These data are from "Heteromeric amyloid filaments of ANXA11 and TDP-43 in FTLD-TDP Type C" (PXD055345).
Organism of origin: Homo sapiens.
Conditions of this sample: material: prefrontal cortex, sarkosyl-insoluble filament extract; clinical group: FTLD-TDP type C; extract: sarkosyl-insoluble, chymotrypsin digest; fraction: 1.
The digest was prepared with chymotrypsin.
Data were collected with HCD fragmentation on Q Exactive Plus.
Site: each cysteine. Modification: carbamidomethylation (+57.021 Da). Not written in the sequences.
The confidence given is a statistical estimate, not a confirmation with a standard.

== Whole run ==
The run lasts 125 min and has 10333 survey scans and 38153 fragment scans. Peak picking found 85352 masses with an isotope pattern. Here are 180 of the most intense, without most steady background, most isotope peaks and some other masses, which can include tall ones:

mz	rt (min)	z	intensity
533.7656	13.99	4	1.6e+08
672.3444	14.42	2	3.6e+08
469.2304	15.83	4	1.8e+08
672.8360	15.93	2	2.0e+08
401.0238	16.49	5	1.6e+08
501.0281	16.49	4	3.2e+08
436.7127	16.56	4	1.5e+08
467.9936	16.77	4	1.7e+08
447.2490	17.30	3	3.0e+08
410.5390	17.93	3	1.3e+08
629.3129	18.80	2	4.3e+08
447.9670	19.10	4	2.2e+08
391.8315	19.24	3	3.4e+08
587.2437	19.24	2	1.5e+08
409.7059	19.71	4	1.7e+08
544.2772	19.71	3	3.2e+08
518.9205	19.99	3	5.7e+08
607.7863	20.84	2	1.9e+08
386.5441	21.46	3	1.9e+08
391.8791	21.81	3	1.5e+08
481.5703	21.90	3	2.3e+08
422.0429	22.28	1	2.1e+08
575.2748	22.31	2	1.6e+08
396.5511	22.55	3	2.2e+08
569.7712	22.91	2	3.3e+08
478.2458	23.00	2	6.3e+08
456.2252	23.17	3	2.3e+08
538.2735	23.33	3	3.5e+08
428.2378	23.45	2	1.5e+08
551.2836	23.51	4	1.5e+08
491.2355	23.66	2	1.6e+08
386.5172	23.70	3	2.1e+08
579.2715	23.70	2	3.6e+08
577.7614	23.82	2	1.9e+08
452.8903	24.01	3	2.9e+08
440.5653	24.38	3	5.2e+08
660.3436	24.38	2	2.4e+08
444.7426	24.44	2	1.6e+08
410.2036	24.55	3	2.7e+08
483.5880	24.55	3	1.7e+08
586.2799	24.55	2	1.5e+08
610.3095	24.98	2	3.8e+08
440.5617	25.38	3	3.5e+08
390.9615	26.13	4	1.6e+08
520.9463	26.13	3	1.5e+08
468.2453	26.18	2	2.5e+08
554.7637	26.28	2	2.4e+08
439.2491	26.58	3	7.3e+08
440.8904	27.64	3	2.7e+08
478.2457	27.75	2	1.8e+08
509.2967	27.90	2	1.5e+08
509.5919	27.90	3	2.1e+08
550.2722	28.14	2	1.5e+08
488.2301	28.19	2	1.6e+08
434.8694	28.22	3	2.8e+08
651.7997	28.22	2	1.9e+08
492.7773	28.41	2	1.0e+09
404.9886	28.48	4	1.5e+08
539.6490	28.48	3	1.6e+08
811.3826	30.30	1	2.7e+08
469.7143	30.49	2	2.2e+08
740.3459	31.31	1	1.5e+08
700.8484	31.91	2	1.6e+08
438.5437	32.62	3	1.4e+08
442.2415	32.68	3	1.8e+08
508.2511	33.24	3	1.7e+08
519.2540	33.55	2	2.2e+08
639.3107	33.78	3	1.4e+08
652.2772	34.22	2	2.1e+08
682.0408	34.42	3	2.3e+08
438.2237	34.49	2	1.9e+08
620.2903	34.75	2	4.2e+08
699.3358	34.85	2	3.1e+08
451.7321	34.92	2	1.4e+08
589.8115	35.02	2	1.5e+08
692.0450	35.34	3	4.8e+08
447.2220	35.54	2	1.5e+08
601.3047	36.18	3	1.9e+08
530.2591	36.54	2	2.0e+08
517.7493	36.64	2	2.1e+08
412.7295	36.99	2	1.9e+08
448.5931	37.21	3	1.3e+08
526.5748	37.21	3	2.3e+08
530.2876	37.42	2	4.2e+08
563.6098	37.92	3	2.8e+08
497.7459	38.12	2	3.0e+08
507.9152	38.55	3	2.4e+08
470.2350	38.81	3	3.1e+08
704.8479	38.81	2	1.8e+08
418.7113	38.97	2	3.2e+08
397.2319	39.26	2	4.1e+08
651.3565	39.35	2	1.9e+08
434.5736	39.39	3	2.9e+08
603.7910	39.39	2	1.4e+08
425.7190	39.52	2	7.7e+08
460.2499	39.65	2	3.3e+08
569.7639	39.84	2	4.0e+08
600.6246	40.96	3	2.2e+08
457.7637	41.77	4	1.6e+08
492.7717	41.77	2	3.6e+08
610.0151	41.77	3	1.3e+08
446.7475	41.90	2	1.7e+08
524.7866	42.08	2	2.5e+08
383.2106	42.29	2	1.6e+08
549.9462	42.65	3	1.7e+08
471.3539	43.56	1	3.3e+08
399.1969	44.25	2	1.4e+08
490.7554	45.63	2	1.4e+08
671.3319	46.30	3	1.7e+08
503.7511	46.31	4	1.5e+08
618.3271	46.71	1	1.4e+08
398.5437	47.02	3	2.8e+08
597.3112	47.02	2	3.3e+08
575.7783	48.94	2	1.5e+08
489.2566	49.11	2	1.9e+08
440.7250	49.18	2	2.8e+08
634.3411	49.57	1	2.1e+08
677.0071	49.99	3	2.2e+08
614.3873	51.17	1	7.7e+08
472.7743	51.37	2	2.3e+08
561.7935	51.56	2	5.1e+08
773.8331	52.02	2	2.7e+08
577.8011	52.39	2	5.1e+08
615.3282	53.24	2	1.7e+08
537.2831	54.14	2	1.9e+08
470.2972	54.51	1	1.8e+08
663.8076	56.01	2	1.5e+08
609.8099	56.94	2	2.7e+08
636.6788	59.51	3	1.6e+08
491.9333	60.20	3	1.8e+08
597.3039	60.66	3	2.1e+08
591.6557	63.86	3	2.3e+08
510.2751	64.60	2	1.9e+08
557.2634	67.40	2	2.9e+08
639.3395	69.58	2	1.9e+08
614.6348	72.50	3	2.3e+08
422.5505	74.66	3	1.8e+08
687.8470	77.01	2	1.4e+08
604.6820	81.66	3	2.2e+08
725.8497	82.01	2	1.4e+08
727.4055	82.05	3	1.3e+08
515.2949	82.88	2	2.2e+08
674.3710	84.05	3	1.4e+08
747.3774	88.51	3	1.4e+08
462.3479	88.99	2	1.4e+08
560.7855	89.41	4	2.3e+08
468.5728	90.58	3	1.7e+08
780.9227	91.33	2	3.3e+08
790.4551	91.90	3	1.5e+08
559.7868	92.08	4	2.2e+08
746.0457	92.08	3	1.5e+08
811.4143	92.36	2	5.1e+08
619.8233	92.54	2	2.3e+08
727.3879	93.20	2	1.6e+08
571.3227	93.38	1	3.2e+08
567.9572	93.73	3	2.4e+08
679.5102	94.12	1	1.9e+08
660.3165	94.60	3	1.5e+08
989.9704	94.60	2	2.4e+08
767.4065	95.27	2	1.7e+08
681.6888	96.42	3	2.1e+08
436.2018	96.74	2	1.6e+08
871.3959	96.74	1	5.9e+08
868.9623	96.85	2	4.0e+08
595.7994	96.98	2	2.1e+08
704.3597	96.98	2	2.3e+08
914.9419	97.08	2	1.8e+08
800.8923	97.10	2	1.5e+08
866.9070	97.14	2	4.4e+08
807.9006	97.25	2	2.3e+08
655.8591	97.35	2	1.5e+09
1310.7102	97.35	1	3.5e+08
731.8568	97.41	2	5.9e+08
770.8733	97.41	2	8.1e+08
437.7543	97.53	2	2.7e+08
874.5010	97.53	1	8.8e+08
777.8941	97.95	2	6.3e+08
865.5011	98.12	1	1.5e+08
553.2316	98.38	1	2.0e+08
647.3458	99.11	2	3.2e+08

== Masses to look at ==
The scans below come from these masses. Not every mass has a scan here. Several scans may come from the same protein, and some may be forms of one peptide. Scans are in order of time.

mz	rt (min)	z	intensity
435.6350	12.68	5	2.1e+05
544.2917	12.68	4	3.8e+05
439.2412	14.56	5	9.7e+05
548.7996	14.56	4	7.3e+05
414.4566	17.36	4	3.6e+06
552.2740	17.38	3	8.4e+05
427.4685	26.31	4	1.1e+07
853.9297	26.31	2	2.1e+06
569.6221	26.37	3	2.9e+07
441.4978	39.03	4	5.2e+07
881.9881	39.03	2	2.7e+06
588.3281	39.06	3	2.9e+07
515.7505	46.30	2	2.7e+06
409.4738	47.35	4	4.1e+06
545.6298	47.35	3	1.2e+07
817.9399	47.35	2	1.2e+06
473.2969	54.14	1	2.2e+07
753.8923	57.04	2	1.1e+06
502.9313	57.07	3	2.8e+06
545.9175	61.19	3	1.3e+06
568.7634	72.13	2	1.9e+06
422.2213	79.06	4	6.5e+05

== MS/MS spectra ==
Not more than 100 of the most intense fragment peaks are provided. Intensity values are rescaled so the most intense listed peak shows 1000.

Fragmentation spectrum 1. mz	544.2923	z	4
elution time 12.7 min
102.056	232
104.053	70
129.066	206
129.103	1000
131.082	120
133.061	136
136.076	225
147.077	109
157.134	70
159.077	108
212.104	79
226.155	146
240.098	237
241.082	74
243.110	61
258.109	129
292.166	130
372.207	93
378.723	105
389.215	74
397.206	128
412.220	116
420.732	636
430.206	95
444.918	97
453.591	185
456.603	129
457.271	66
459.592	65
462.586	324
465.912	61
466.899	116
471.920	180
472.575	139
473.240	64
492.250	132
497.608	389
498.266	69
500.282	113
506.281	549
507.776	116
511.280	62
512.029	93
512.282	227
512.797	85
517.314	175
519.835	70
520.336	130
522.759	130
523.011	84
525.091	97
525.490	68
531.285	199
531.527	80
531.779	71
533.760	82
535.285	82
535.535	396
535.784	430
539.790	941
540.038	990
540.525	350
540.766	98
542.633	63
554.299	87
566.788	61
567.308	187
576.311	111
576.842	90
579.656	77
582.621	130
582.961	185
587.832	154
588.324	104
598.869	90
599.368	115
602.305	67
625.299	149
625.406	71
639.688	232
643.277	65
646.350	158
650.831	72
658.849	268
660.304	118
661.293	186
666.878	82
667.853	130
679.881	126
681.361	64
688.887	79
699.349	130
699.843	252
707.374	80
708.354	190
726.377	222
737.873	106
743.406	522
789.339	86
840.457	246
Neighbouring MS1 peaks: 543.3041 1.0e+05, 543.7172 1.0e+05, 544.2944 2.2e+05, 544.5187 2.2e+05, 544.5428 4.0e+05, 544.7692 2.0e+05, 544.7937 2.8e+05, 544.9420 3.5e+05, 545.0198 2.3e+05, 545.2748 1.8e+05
Top candidate: EQYKEESKKALPPEKKQN (confident)
Peak labels: {"a1": 102.056, "y1": 133.061, "immonium Y": 136.076, "b2-H2O": 240.098, "b2-NH3": 241.082, "y2-H2O": 243.110, "b2": 258.109, "YK internal": 292.166, "y6++": 372.207, "y3": 389.215, "y7-NH3++": 412.220, "y7++": 420.732, "y12+++": 456.603, "y4-NH3": 500.282, "y17++++": 512.029, "y9++": 512.797, "y4": 517.314, "precursor-H2O++++": 539.790, "precursor-NH3++++": 540.038, "y14+++": 542.633, "b9-H2O++": 566.788, "y10++": 576.842, "b10-H2O++": 602.305, "y16+++": 639.688, "y5": 646.350, "b11-H2O++": 658.849, "b5-H2O": 660.304, "b11++": 667.853, "b17+++": 681.361, "b12-H2O++": 707.374, "y6-NH3": 726.377, "y6": 743.406, "b6-H2O": 789.339, "y7": 840.457}

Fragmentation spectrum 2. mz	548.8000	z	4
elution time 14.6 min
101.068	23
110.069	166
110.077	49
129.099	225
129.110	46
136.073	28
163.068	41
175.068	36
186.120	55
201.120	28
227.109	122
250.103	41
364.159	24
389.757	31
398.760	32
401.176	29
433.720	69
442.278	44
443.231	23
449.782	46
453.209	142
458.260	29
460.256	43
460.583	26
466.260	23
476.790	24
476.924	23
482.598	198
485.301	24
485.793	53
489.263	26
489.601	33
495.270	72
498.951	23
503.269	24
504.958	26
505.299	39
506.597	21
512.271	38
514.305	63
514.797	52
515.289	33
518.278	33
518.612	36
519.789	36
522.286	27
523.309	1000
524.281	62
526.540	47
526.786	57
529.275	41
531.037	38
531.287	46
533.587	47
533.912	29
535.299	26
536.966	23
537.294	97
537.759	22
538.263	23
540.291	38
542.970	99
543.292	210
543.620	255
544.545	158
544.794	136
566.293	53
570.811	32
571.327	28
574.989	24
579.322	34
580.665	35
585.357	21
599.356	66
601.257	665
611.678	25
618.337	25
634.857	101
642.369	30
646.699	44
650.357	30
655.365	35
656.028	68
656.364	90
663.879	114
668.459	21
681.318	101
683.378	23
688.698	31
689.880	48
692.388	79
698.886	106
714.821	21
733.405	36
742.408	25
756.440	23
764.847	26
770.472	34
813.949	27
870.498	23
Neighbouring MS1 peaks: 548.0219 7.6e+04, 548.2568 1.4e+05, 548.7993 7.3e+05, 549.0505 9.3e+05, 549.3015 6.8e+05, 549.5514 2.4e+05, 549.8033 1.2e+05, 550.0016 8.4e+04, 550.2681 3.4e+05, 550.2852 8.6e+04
Top candidate: KQRTQKKAEVEGKDLPEHA (confident)
Peak labels: {"immonium H": 110.069, "y2": 227.109, "PEH internal": 364.159, "y8++": 433.720, "b7++": 449.782, "y4": 453.209, "b8-NH3++": 476.790, "b8++": 485.301, "b4": 514.305, "b14+++": 542.970, "precursor-NH3++++": 544.545, "precursor-NH3++++ 13C": 544.794, "y5": 566.293, "b15+++": 580.665, "b10++": 599.356, "b5": 642.369, "b11-NH3++": 655.365, "b17+++": 656.028, "b17+++ 13C": 656.364, "b11++": 663.879, "y6": 681.318, "b12-H2O++": 683.378, "y18+++": 688.698, "b12++": 692.388, "b13++": 756.440, "b6": 770.472, "b14++": 813.949, "b15++": 870.498}

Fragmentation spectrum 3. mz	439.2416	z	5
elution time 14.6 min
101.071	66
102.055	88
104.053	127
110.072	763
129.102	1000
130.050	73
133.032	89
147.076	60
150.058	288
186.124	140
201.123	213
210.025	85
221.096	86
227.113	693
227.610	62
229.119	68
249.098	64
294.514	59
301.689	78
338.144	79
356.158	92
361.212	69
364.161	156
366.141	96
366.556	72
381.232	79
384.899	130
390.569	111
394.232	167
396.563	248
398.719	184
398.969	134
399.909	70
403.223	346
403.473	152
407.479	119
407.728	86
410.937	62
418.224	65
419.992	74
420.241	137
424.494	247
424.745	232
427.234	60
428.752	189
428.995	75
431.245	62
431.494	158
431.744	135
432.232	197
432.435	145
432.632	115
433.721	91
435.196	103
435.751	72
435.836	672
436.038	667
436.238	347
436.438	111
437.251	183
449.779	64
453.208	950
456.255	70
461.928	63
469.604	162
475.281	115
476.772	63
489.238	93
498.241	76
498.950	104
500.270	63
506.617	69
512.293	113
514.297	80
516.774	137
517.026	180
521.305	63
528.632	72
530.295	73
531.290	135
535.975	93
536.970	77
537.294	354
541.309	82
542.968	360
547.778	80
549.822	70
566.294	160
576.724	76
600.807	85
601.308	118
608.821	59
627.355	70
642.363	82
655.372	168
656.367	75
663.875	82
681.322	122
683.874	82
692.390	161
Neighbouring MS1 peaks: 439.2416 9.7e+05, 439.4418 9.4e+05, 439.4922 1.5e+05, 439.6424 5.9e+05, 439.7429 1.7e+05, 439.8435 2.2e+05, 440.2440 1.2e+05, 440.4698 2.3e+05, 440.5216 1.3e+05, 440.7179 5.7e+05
The same neutral mass as scan 2, in a different charge state and at about the same time. Shared peaks include that scan's b11++, b12++, b14+++, y2, y4, y5, y6 and y8++.
Top candidate: KQRTQKKAEVEGKDLPEHA (confident)
Peak labels: {"immonium Q": 101.071, "immonium E": 102.055, "immonium H": 110.072, "y2": 227.113, "y3-H2O": 338.144, "y3": 356.158, "PEH internal": 364.161, "b10+++": 399.909, "y8++": 433.721, "y4-H2O": 435.196, "precursor-NH3^5": 435.836, "precursor-NH3^5 13C": 436.038, "precursor-NH3^5 13C2": 436.238, "precursor-NH3^5 13C3": 436.438, "b7++": 449.779, "y4": 453.208, "b12+++": 461.928, "y9-H2O++": 489.238, "y9++": 498.241, "b9-NH3++": 541.309, "b14+++": 542.968, "y10++": 547.778, "b9++": 549.822, "y5": 566.294, "b5": 642.363, "b11-NH3++": 655.372, "b11++": 663.875, "y6": 681.322, "b12-NH3++": 683.874, "b12++": 692.390}

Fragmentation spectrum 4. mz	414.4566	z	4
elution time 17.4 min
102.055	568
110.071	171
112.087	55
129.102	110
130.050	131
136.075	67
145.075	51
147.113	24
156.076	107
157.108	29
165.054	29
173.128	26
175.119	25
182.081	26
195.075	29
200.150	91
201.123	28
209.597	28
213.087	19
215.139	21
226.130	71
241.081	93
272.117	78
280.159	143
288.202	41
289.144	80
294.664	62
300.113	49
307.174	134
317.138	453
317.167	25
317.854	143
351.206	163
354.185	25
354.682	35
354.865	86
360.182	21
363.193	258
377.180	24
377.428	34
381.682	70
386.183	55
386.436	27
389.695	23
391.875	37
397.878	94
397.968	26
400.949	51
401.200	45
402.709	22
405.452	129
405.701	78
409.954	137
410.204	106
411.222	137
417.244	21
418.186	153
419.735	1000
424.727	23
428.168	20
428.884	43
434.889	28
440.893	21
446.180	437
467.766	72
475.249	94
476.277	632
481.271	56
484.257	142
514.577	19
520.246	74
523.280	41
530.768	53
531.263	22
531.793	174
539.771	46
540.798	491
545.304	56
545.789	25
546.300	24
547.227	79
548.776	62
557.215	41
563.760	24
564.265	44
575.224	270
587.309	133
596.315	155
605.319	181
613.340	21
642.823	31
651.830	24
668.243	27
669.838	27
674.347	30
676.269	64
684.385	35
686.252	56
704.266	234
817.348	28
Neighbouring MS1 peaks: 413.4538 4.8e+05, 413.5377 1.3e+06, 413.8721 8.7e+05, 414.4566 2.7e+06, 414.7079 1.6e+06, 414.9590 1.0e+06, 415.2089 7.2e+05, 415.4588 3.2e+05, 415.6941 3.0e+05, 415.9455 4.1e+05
Top candidate: RCEEELHRQERL (confident)
Peak labels: {"immonium E": 102.055, "immonium H": 110.071, "immonium R-NH3": 112.087, "y6+++": 280.159, "y2": 288.202, "a2": 289.144, "b2-NH3": 300.113, "b2": 317.138, "y7+++": 317.854, "y5++": 351.206, "precursor-H2O++++": 409.954, "precursor-NH3++++": 410.204, "y6-NH3++": 411.222, "y3": 417.244, "a3": 418.186, "y6++": 419.735, "b3-H2O": 428.168, "b3": 446.180, "y7-NH3++": 467.766, "y7++": 476.277, "y8-H2O++": 531.793, "y8++": 540.798, "y4": 545.304, "a4": 547.227, "b4-H2O": 557.215, "b4": 575.224, "y9-H2O++": 596.315, "y9++": 605.319, "y10++": 669.838, "a5": 676.269, "b5-H2O": 686.252, "b5": 704.266, "b6": 817.348}

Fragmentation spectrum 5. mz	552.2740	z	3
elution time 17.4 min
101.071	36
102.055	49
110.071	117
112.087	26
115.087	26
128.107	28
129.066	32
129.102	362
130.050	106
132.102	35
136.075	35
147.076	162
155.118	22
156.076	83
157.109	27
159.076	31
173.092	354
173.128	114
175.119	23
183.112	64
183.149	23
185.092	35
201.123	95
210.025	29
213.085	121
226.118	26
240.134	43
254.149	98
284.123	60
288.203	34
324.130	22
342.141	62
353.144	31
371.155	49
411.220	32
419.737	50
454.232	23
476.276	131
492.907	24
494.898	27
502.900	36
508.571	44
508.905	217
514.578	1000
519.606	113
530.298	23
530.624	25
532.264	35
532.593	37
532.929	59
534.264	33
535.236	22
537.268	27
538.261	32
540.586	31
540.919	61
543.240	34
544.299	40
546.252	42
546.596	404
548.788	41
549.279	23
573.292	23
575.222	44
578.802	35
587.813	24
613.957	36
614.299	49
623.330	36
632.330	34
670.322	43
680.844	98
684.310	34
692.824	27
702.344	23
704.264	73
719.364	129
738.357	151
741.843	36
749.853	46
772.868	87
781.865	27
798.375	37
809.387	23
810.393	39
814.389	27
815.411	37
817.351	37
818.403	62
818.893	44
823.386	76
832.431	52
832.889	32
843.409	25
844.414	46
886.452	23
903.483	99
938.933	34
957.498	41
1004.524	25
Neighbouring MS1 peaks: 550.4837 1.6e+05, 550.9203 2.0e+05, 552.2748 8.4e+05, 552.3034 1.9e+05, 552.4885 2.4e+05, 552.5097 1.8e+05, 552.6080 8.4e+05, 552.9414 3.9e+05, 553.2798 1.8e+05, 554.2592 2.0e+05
Same neutral mass as scan 4, at another charge and at about the same time. The peaks in common include that scan's b4, b5, b6, y2, y6++ and y7++.
Top candidate: RCEEELHRQERL (confident)
Peak labels: {"immonium Q": 101.071, "immonium E": 102.055, "immonium H": 110.071, "immonium R-NH3": 112.087, "y1": 132.102, "b2++": 159.076, "y2": 288.203, "y6-NH3++": 411.220, "y6++": 419.737, "y7++": 476.276, "precursor-NH3+++": 546.596, "b4": 575.222, "b10++": 684.310, "b5": 704.264, "y11++": 749.853, "b6": 817.351}

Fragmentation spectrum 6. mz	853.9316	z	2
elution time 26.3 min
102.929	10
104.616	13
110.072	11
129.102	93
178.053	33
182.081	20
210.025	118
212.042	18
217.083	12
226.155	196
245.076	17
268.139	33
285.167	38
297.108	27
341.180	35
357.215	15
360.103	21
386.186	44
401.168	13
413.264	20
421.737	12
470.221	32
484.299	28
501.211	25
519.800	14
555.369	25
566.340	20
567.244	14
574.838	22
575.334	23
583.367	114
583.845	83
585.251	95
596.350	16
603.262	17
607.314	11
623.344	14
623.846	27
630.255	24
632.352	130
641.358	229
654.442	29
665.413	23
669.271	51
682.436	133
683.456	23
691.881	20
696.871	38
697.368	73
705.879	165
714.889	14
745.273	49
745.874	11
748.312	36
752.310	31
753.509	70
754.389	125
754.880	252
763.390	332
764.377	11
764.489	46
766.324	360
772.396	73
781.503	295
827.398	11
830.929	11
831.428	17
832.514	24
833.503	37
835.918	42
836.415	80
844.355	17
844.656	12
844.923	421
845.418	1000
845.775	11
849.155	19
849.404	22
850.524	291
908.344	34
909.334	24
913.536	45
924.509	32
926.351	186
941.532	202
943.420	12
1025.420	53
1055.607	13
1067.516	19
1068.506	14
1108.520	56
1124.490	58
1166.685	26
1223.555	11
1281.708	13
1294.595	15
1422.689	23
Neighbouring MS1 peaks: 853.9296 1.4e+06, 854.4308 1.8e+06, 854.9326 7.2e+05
Top candidate: QRKAVVVCPKDEDY (confident)
Peak labels: {"y1": 182.081, "DE-CO internal": 217.083, "PK internal": 226.155, "DE internal": 245.076, "b2-NH3": 268.139, "b2": 285.167, "y2": 297.108, "PKD internal": 341.180, "DED internal": 360.103, "CPK internal": 386.186, "b3": 413.264, "PKDE internal": 470.221, "b4": 484.299, "CPKD internal": 501.211, "b9++": 519.800, "a5": 555.369, "b5-NH3": 566.340, "b10-H2O++": 574.838, "b10-NH3++": 575.334, "b5": 583.367, "b10++": 583.845, "PKDED internal": 585.251, "b11-H2O++": 632.352, "b11++": 641.358, "a6": 654.442, "b6-NH3": 665.413, "y5": 669.271, "b6": 682.436, "b12-H2O++": 696.871, "b12-NH3++": 697.368, "b12++": 705.879, "y6-H2O": 748.312, "a7": 753.509, "b13-H2O++": 754.389, "b13-NH3++": 754.880, "b13++": 763.390, "y6": 766.324, "b7": 781.503, "precursor-H2O++": 844.923, "precursor-NH3++": 845.418, "y7-H2O": 908.344, "y7-NH3": 909.334, "a8": 913.536, "b8-NH3": 924.509, "y7": 926.351, "b8": 941.532, "y8": 1025.420, "y9": 1124.490, "b10": 1166.685, "y10": 1223.555, "b11": 1281.708, "y11": 1294.595, "y12": 1422.689}

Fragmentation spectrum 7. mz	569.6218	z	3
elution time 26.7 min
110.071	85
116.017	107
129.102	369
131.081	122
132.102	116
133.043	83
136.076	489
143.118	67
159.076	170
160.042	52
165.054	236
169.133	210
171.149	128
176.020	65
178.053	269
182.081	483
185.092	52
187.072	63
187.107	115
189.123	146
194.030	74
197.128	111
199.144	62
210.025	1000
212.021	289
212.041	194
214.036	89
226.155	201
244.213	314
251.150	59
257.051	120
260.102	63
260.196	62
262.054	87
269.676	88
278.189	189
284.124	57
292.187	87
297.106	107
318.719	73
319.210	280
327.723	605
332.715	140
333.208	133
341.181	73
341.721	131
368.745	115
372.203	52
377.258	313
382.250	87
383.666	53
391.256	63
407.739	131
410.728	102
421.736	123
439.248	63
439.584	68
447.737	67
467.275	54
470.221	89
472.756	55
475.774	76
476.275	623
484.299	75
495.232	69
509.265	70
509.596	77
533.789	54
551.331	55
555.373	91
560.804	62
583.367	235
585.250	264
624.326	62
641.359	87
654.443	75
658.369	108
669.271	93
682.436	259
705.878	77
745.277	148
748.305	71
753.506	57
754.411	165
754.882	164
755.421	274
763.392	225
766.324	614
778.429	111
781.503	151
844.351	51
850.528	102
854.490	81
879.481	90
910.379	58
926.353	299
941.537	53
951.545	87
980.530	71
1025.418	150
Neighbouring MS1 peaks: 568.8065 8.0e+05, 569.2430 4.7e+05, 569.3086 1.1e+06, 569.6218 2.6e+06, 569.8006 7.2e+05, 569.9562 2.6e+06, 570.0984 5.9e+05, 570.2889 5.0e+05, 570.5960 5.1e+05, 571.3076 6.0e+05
Same neutral mass as scan 6, at another charge and at about the same time. Shared peaks include scan 6's b12++, b13++, y1, y2, y5, y6, y7 and y8.
Top candidate: QRKAVVVCPKDEDY (confident)
Peak labels: {"immonium C(cam)": 133.043, "immonium Y": 136.076, "y1": 182.081, "b5++": 292.187, "y2": 297.106, "b6-H2O++": 332.715, "b6-NH3++": 333.208, "PKD internal": 341.181, "b6++": 341.721, "b7-H2O++": 382.250, "y6++": 383.666, "b7++": 391.256, "b4-NH3": 467.275, "PKDE internal": 470.221, "b4": 484.299, "a5": 555.373, "b5": 583.367, "PKDED internal": 585.250, "b11++": 641.359, "a6": 654.443, "y5": 669.271, "b6": 682.436, "b12++": 705.878, "a7": 753.506, "b13-NH3++": 754.882, "b13++": 763.392, "y6": 766.324, "b7": 781.503, "y7": 926.353, "b8": 941.537, "y8": 1025.418}

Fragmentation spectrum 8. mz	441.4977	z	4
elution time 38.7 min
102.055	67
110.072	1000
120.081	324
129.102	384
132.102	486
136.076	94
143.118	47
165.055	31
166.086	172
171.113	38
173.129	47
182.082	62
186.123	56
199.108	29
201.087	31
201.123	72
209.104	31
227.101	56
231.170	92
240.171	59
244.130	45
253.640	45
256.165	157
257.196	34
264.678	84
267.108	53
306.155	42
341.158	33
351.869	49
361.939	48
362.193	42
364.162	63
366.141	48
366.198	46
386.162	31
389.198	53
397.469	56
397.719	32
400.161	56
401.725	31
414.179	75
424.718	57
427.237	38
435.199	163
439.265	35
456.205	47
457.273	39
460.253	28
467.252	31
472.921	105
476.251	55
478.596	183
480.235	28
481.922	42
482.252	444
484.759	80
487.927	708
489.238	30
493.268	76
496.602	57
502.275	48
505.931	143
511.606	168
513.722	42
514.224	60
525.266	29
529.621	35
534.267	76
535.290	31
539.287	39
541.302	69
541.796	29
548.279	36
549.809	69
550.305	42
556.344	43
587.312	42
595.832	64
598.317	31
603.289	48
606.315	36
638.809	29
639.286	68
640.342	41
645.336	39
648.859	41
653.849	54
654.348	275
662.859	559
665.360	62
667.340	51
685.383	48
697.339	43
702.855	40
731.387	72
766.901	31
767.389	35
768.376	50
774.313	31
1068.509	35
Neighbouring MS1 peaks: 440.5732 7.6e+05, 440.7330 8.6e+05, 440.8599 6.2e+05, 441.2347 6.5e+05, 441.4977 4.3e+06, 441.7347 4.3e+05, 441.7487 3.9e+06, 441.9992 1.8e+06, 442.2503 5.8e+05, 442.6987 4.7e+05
Top candidate: KKAEVEGKDLPEHAVL (confident)
Peak labels: {"immonium E": 102.055, "immonium H": 110.072, "b2++": 129.102, "y1": 132.102, "AV-CO internal": 143.118, "AV internal": 171.113, "GK internal": 186.123, "PE-CO internal": 199.108, "AE internal": 201.087, "HA internal": 209.104, "PE internal": 227.101, "y2": 231.170, "b2-NH3": 240.171, "KD internal": 244.130, "b2": 257.196, "EH internal": 267.108, "PEH internal": 364.162, "b8-NH3++": 427.237, "PEHA internal": 435.199, "y4": 439.265, "b4": 457.273, "b9-NH3++": 484.759, "b13+++": 487.927, "b9++": 493.268, "b14+++": 511.606, "PEHAV internal": 534.267, "b10-NH3++": 541.302, "b10++": 549.809, "b5": 556.344, "y12-NH3++": 645.336, "y12++": 653.849, "b12-NH3++": 654.348, "b12++": 662.859, "y6": 665.360, "b6": 685.383, "b13++": 731.387, "b14++": 766.901}

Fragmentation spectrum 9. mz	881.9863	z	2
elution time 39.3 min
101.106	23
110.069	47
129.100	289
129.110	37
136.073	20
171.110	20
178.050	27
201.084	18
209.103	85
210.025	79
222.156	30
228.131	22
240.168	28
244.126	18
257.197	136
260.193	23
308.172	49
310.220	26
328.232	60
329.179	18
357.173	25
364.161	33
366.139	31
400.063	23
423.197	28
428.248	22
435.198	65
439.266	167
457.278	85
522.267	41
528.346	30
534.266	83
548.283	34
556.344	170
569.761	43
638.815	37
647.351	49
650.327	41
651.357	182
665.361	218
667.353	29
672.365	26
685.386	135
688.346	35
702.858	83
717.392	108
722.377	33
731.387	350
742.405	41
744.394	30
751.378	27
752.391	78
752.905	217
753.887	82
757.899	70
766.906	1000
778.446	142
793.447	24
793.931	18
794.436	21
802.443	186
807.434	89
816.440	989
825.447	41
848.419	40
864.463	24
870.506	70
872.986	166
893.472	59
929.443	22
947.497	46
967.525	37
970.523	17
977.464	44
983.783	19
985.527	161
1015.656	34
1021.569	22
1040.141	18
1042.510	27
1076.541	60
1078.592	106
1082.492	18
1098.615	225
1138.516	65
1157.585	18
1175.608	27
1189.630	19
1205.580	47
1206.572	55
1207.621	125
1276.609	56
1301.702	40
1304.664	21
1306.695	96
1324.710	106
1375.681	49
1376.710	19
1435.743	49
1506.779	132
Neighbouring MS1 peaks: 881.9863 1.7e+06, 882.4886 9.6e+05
The same neutral mass as scan 8, at another charge. The peaks in common include that scan's b2, b4, b5, b6, b13++, b14++, y4 and y6.
Top candidate: KKAEVEGKDLPEHAVL (confident)
Peak labels: {"a1": 101.106, "immonium H": 110.069, "HA internal": 209.103, "b2-NH3": 240.168, "b2": 257.197, "HAV internal": 308.172, "b3-H2O": 310.220, "b3": 328.232, "KAE internal": 329.179, "PEH internal": 364.161, "KAEV internal": 428.248, "PEHA internal": 435.198, "y4": 439.266, "b4": 457.278, "PEHAV internal": 534.266, "b5": 556.344, "y6-H2O": 647.351, "y6": 665.361, "b6": 685.386, "b13-H2O++": 722.377, "b13++": 731.387, "b7": 742.405, "y14++": 753.887, "b14-H2O++": 757.899, "b14++": 766.906, "y7": 778.446, "b15-H2O++": 807.434, "b15++": 816.440, "b8": 870.506, "precursor-H2O++": 872.986, "y8": 893.472, "b9-H2O": 967.525, "b9": 985.527, "y9": 1021.569, "y10": 1078.592, "b10": 1098.615, "y11-H2O": 1189.630, "y11": 1207.621, "y12": 1306.695, "b12": 1324.710, "y13": 1435.743, "y14": 1506.779}

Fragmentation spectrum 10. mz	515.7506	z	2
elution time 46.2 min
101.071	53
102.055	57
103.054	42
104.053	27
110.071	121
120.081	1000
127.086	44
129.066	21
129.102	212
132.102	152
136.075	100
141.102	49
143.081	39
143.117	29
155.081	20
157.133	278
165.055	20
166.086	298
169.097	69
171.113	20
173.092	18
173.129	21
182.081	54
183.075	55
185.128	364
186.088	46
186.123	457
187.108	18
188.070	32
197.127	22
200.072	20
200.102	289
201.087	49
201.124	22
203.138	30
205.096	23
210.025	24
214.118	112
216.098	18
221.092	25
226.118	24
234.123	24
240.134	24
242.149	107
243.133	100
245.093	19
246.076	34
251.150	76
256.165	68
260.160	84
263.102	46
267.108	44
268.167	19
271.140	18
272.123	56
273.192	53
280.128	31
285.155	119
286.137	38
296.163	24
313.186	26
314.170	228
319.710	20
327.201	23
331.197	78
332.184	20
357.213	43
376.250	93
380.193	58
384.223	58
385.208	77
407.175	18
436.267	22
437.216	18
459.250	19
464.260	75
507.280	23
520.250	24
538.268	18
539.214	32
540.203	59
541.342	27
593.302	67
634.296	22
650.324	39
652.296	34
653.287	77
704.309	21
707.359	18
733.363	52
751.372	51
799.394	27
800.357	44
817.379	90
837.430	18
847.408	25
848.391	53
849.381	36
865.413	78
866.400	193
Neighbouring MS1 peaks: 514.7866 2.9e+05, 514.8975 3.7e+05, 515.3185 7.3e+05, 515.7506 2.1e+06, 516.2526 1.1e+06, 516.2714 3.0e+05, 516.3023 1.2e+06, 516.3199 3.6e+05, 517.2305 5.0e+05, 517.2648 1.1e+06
Top candidate: NVLHEGTNF (confident)
Peak labels: {"immonium E": 102.055, "immonium H": 110.071, "immonium F": 120.081, "y1": 166.086, "a2": 186.123, "b2": 214.118, "y2-NH3": 263.102, "y2": 280.128, "b3": 327.201, "LHE internal": 380.193, "a4": 436.267, "LHEG internal": 437.216, "b4": 464.260, "b5": 593.302, "b6": 650.324, "b7-H2O": 733.363, "b7": 751.372, "y7-NH3": 800.357, "y7": 817.379, "b8-H2O": 847.408, "b8-NH3": 848.391, "b8": 865.413}

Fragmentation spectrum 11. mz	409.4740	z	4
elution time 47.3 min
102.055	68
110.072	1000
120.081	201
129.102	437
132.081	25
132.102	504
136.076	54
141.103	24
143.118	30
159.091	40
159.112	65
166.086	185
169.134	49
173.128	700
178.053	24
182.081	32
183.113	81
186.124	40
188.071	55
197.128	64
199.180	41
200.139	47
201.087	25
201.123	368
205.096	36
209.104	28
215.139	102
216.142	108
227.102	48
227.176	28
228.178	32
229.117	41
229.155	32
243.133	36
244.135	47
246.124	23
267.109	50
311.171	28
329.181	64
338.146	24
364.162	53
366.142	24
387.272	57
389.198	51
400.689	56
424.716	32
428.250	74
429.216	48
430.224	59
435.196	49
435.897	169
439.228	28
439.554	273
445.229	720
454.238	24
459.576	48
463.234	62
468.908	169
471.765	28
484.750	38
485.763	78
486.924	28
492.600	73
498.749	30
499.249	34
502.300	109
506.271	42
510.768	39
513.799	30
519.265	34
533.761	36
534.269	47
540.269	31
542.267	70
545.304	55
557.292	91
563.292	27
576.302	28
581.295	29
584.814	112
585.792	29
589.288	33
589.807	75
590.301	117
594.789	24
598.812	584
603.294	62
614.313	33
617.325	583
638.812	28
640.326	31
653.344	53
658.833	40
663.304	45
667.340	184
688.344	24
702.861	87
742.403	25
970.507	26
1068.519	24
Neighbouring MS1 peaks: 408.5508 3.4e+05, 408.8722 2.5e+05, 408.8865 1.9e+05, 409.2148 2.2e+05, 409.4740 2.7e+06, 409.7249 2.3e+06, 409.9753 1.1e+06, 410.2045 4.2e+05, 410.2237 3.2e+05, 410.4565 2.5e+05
Compared with scan 9, this peptide measures about 128.09 Da lighter. Shifted by that mass: that scan's b3 to 200.139 (b2 here), b4 to 329.181 (b3 here), b5 to 428.250 (b4 here), b6 to 557.292 (b5 here), b7 to 614.313 (b6 here).
Top candidate: KAEVEGKDLPEHAVL (confident)
Peak labels: {"immonium E": 102.055, "immonium H": 110.072, "y1": 132.102, "b2-NH3": 183.113, "GK internal": 186.124, "b2": 200.139, "AE internal": 201.087, "EV-CO internal": 201.123, "HA internal": 209.104, "PE internal": 227.102, "EV internal": 229.117, "EH internal": 267.109, "b3-H2O": 311.171, "b3": 329.181, "EHA internal": 338.146, "PEH internal": 364.162, "b4": 428.250, "PEHA internal": 435.196, "b12+++": 445.229, "b13+++": 468.908, "b9++": 485.763, "PEHAV internal": 534.269, "b5-NH3": 540.269, "b5": 557.292, "b11-H2O++": 589.807, "b11-NH3++": 590.301, "b11++": 598.812, "b6": 614.313, "b12-NH3++": 658.833, "b12++": 667.340, "b13++": 702.861, "b7": 742.403}

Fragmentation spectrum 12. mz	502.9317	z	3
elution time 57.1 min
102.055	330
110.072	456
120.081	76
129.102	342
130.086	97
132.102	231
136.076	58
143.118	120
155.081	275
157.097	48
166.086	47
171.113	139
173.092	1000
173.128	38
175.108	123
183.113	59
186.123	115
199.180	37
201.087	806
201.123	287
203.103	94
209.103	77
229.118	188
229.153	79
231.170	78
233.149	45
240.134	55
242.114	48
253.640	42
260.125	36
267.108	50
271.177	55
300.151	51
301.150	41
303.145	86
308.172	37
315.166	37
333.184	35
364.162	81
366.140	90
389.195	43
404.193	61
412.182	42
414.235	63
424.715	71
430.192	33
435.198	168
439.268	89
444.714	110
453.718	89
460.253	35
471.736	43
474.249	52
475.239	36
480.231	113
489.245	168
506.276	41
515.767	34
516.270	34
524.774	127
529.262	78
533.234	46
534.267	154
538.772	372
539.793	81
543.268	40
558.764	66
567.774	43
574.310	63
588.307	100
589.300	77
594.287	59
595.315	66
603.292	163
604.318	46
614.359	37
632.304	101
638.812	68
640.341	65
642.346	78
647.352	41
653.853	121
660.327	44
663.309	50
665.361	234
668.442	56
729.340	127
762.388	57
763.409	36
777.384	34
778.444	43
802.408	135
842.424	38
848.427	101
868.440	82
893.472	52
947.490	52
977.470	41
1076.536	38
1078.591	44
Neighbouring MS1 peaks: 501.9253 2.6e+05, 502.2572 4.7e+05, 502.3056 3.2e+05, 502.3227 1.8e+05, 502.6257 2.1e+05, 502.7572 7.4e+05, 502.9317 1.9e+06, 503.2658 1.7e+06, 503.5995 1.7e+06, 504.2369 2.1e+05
Against scan 11, the neutral mass is about 128.09 Da lighter. Shared peaks include scan 11's y1. Shifted by that mass, divided by the ion's charge: scan 11's b3 to 201.087 (b2 here), b12++ to 603.292 (b11++ here), b13++ to 638.812 (b12++ here).
Top candidate: AEVEGKDLPEHAVL (confident)
Peak labels: {"immonium E": 102.055, "immonium H": 110.072, "y1": 132.102, "a2": 173.092, "b2": 201.087, "y2": 231.170, "GKD internal": 301.150, "HAV internal": 308.172, "EGK internal": 315.166, "y6++": 333.184, "PEH internal": 364.162, "VEGK internal": 414.235, "EGKD internal": 430.192, "PEHA internal": 435.198, "y4": 439.268, "PEHAV internal": 534.267, "y10++": 539.793, "b11-H2O++": 594.287, "y11-H2O++": 595.315, "b11++": 603.292, "y11++": 604.318, "b12++": 638.812, "y6-H2O": 647.352, "y12++": 653.853, "y6": 665.361, "b7": 729.340, "y7": 778.444, "b8": 842.424, "y8": 893.472, "y10": 1078.591}

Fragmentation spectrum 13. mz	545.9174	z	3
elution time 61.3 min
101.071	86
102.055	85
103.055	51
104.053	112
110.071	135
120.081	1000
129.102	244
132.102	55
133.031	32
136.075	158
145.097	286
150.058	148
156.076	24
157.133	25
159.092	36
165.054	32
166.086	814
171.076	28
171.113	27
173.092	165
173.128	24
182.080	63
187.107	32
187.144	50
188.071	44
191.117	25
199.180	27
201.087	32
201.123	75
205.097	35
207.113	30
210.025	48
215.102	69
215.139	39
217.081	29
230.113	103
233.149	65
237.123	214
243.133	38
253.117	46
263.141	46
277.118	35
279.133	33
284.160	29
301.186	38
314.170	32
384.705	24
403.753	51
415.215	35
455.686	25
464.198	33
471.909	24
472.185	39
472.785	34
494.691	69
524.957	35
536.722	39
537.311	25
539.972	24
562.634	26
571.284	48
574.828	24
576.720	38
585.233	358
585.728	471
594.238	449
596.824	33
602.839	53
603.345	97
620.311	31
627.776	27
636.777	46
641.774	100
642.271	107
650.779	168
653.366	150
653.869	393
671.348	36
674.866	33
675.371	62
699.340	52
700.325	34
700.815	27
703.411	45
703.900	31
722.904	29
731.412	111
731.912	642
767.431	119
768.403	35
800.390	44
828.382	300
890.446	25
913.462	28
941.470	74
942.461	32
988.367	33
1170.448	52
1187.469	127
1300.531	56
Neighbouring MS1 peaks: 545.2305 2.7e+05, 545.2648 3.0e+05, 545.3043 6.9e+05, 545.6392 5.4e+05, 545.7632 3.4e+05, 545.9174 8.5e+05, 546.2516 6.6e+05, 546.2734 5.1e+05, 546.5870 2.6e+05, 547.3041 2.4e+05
Top candidate: QAHYRDEDGDLVAF (probable)
Peak labels: {"a1": 101.071, "immonium E": 102.055, "immonium H": 110.071, "immonium F": 120.081, "immonium Y": 136.075, "y1": 166.086, "VA internal": 171.113, "y2": 237.123, "b9++": 536.722, "b10-H2O++": 585.233, "b10-NH3++": 585.728, "b10++": 594.238, "b11-H2O++": 641.774, "b11-NH3++": 642.271, "b11++": 650.779, "b10-NH3": 1170.448, "b10": 1187.469}

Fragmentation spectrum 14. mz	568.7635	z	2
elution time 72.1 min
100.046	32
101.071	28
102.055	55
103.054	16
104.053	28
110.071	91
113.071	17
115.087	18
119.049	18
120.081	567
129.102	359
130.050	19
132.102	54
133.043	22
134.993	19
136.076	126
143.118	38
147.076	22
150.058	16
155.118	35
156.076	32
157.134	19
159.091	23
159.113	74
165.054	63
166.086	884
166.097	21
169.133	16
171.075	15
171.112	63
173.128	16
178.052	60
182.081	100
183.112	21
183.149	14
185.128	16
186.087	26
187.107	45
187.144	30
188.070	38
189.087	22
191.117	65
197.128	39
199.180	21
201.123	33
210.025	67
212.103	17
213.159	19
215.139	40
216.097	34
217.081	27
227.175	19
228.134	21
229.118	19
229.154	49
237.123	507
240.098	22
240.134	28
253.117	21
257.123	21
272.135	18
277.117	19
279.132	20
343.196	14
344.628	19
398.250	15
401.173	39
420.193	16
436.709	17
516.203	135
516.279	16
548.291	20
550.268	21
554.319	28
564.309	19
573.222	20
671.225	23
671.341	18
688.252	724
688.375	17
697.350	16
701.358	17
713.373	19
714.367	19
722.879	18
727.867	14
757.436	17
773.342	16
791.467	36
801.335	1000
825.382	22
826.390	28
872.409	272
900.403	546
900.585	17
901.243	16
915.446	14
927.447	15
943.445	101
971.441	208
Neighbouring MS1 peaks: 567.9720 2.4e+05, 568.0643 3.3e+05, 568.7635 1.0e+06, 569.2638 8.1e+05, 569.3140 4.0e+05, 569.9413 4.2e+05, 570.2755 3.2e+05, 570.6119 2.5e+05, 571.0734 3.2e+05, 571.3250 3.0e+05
Relative to scan 13, this peptide measures about 499.22 Da lighter. Shared peaks include scan 13's y1 and y2. Shifted by that mass, divided by the ion's charge: scan 13's b10 to 688.252 (b6 here), b10++ to 344.628 (b6++ here).
Top candidate: RDEDGDLVAF (confident)
Peak labels: {"immonium E": 102.055, "immonium F": 120.081, "VA-CO internal": 143.118, "y1": 166.086, "VA internal": 171.112, "DL-CO internal": 201.123, "LV internal": 213.159, "DL internal": 229.118, "y2": 237.123, "b2": 272.135, "b6++": 344.628, "b3": 401.173, "b4": 516.203, "b5": 573.222, "b6-NH3": 671.225, "b6": 688.252, "a7": 773.342, "b7": 801.335, "a8": 872.409, "b8": 900.403, "a9": 943.445, "b9": 971.441}

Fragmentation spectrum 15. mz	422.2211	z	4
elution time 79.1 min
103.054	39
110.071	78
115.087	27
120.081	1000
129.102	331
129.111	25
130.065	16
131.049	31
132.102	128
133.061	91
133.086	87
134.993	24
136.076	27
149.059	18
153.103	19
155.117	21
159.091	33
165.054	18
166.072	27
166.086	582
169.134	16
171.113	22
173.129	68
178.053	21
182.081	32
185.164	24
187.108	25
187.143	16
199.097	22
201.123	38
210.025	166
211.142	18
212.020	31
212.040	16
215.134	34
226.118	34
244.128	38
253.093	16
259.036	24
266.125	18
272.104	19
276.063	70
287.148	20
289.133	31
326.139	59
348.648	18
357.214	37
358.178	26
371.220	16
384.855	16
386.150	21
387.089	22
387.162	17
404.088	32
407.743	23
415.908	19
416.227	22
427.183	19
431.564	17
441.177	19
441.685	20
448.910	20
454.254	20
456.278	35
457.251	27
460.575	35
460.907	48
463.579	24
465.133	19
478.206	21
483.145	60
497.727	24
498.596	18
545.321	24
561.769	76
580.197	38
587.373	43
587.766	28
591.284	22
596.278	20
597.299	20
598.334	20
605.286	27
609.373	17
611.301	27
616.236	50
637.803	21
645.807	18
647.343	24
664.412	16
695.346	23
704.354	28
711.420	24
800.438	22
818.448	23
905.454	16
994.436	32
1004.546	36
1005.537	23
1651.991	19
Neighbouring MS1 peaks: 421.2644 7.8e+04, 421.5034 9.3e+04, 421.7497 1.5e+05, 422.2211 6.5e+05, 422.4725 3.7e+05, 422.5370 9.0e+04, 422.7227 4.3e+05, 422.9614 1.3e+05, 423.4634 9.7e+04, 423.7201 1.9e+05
Top candidate: DCKPDQHLKVVSIF (confident)
Peak labels: {"immonium H": 110.071, "immonium F": 120.081, "y1": 166.086, "SI-CO internal": 173.129, "VS internal": 187.108, "SI internal": 201.123, "QH internal": 266.125, "b2": 276.063, "CK internal": 289.133, "b3-H2O": 386.150, "b7++": 441.177, "b8++": 497.727, "b9++": 561.769, "PDQHL internal": 591.284, "b10++": 611.301, "b5": 616.236, "b12-H2O++": 695.346, "b12++": 704.354, "b8": 994.436}

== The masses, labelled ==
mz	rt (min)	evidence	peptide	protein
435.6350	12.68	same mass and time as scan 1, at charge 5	EQYKEESKKALPPEKKQN	HNRNPU
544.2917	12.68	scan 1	EQYKEESKKALPPEKKQN	HNRNPU
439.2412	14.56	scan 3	KQRTQKKAEVEGKDLPEHA	HNRNPU
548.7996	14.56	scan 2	KQRTQKKAEVEGKDLPEHA	HNRNPU
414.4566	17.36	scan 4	RCEEELHRQERL	ZFYVE1
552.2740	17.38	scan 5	RCEEELHRQERL	ZFYVE1
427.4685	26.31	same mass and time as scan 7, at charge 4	QRKAVVVCPKDEDY	HNRNPU
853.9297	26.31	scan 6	QRKAVVVCPKDEDY	HNRNPU
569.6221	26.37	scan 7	QRKAVVVCPKDEDY	HNRNPU
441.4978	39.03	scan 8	KKAEVEGKDLPEHAVL	HNRNPU
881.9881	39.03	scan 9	KKAEVEGKDLPEHAVL	HNRNPU
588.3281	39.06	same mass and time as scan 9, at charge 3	KKAEVEGKDLPEHAVL	HNRNPU
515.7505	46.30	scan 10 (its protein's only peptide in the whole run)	NVLHEGTNF	ILK (rests on one peptide)
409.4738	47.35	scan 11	KAEVEGKDLPEHAVL	HNRNPU
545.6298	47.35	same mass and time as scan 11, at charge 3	KAEVEGKDLPEHAVL	HNRNPU
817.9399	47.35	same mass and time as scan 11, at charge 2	KAEVEGKDLPEHAVL	HNRNPU
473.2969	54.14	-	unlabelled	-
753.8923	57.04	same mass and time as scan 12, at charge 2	AEVEGKDLPEHAVL	HNRNPU
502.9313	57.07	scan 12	AEVEGKDLPEHAVL	HNRNPU
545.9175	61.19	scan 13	QAHYRDEDGDLVAF	SQSTM1
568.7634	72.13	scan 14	RDEDGDLVAF	SQSTM1
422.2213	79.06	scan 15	DCKPDQHLKVVSIF	ZFYVE1

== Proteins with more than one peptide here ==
- Scans 1, 2, 3, 6, 7, 8, 9, 11 and 12: 6 peptides of Heterogeneous nuclear ribonucleoprotein U (HNRNPU, Q00839). These scans cover residues 600-634 and 667-684 of its 825 residues.
- Scans 4, 5 and 15: 2 peptides of Zinc finger FYVE domain-containing protein 1 (ZFYVE1, Q9HBF4). These scans cover residues 44-55 and 173-186 of its 777 residues.
- Scans 13 and 14: 2 peptides of Sequestosome-1 (SQSTM1, Q13501). These scans cover residues 64-77 of its 440 residues.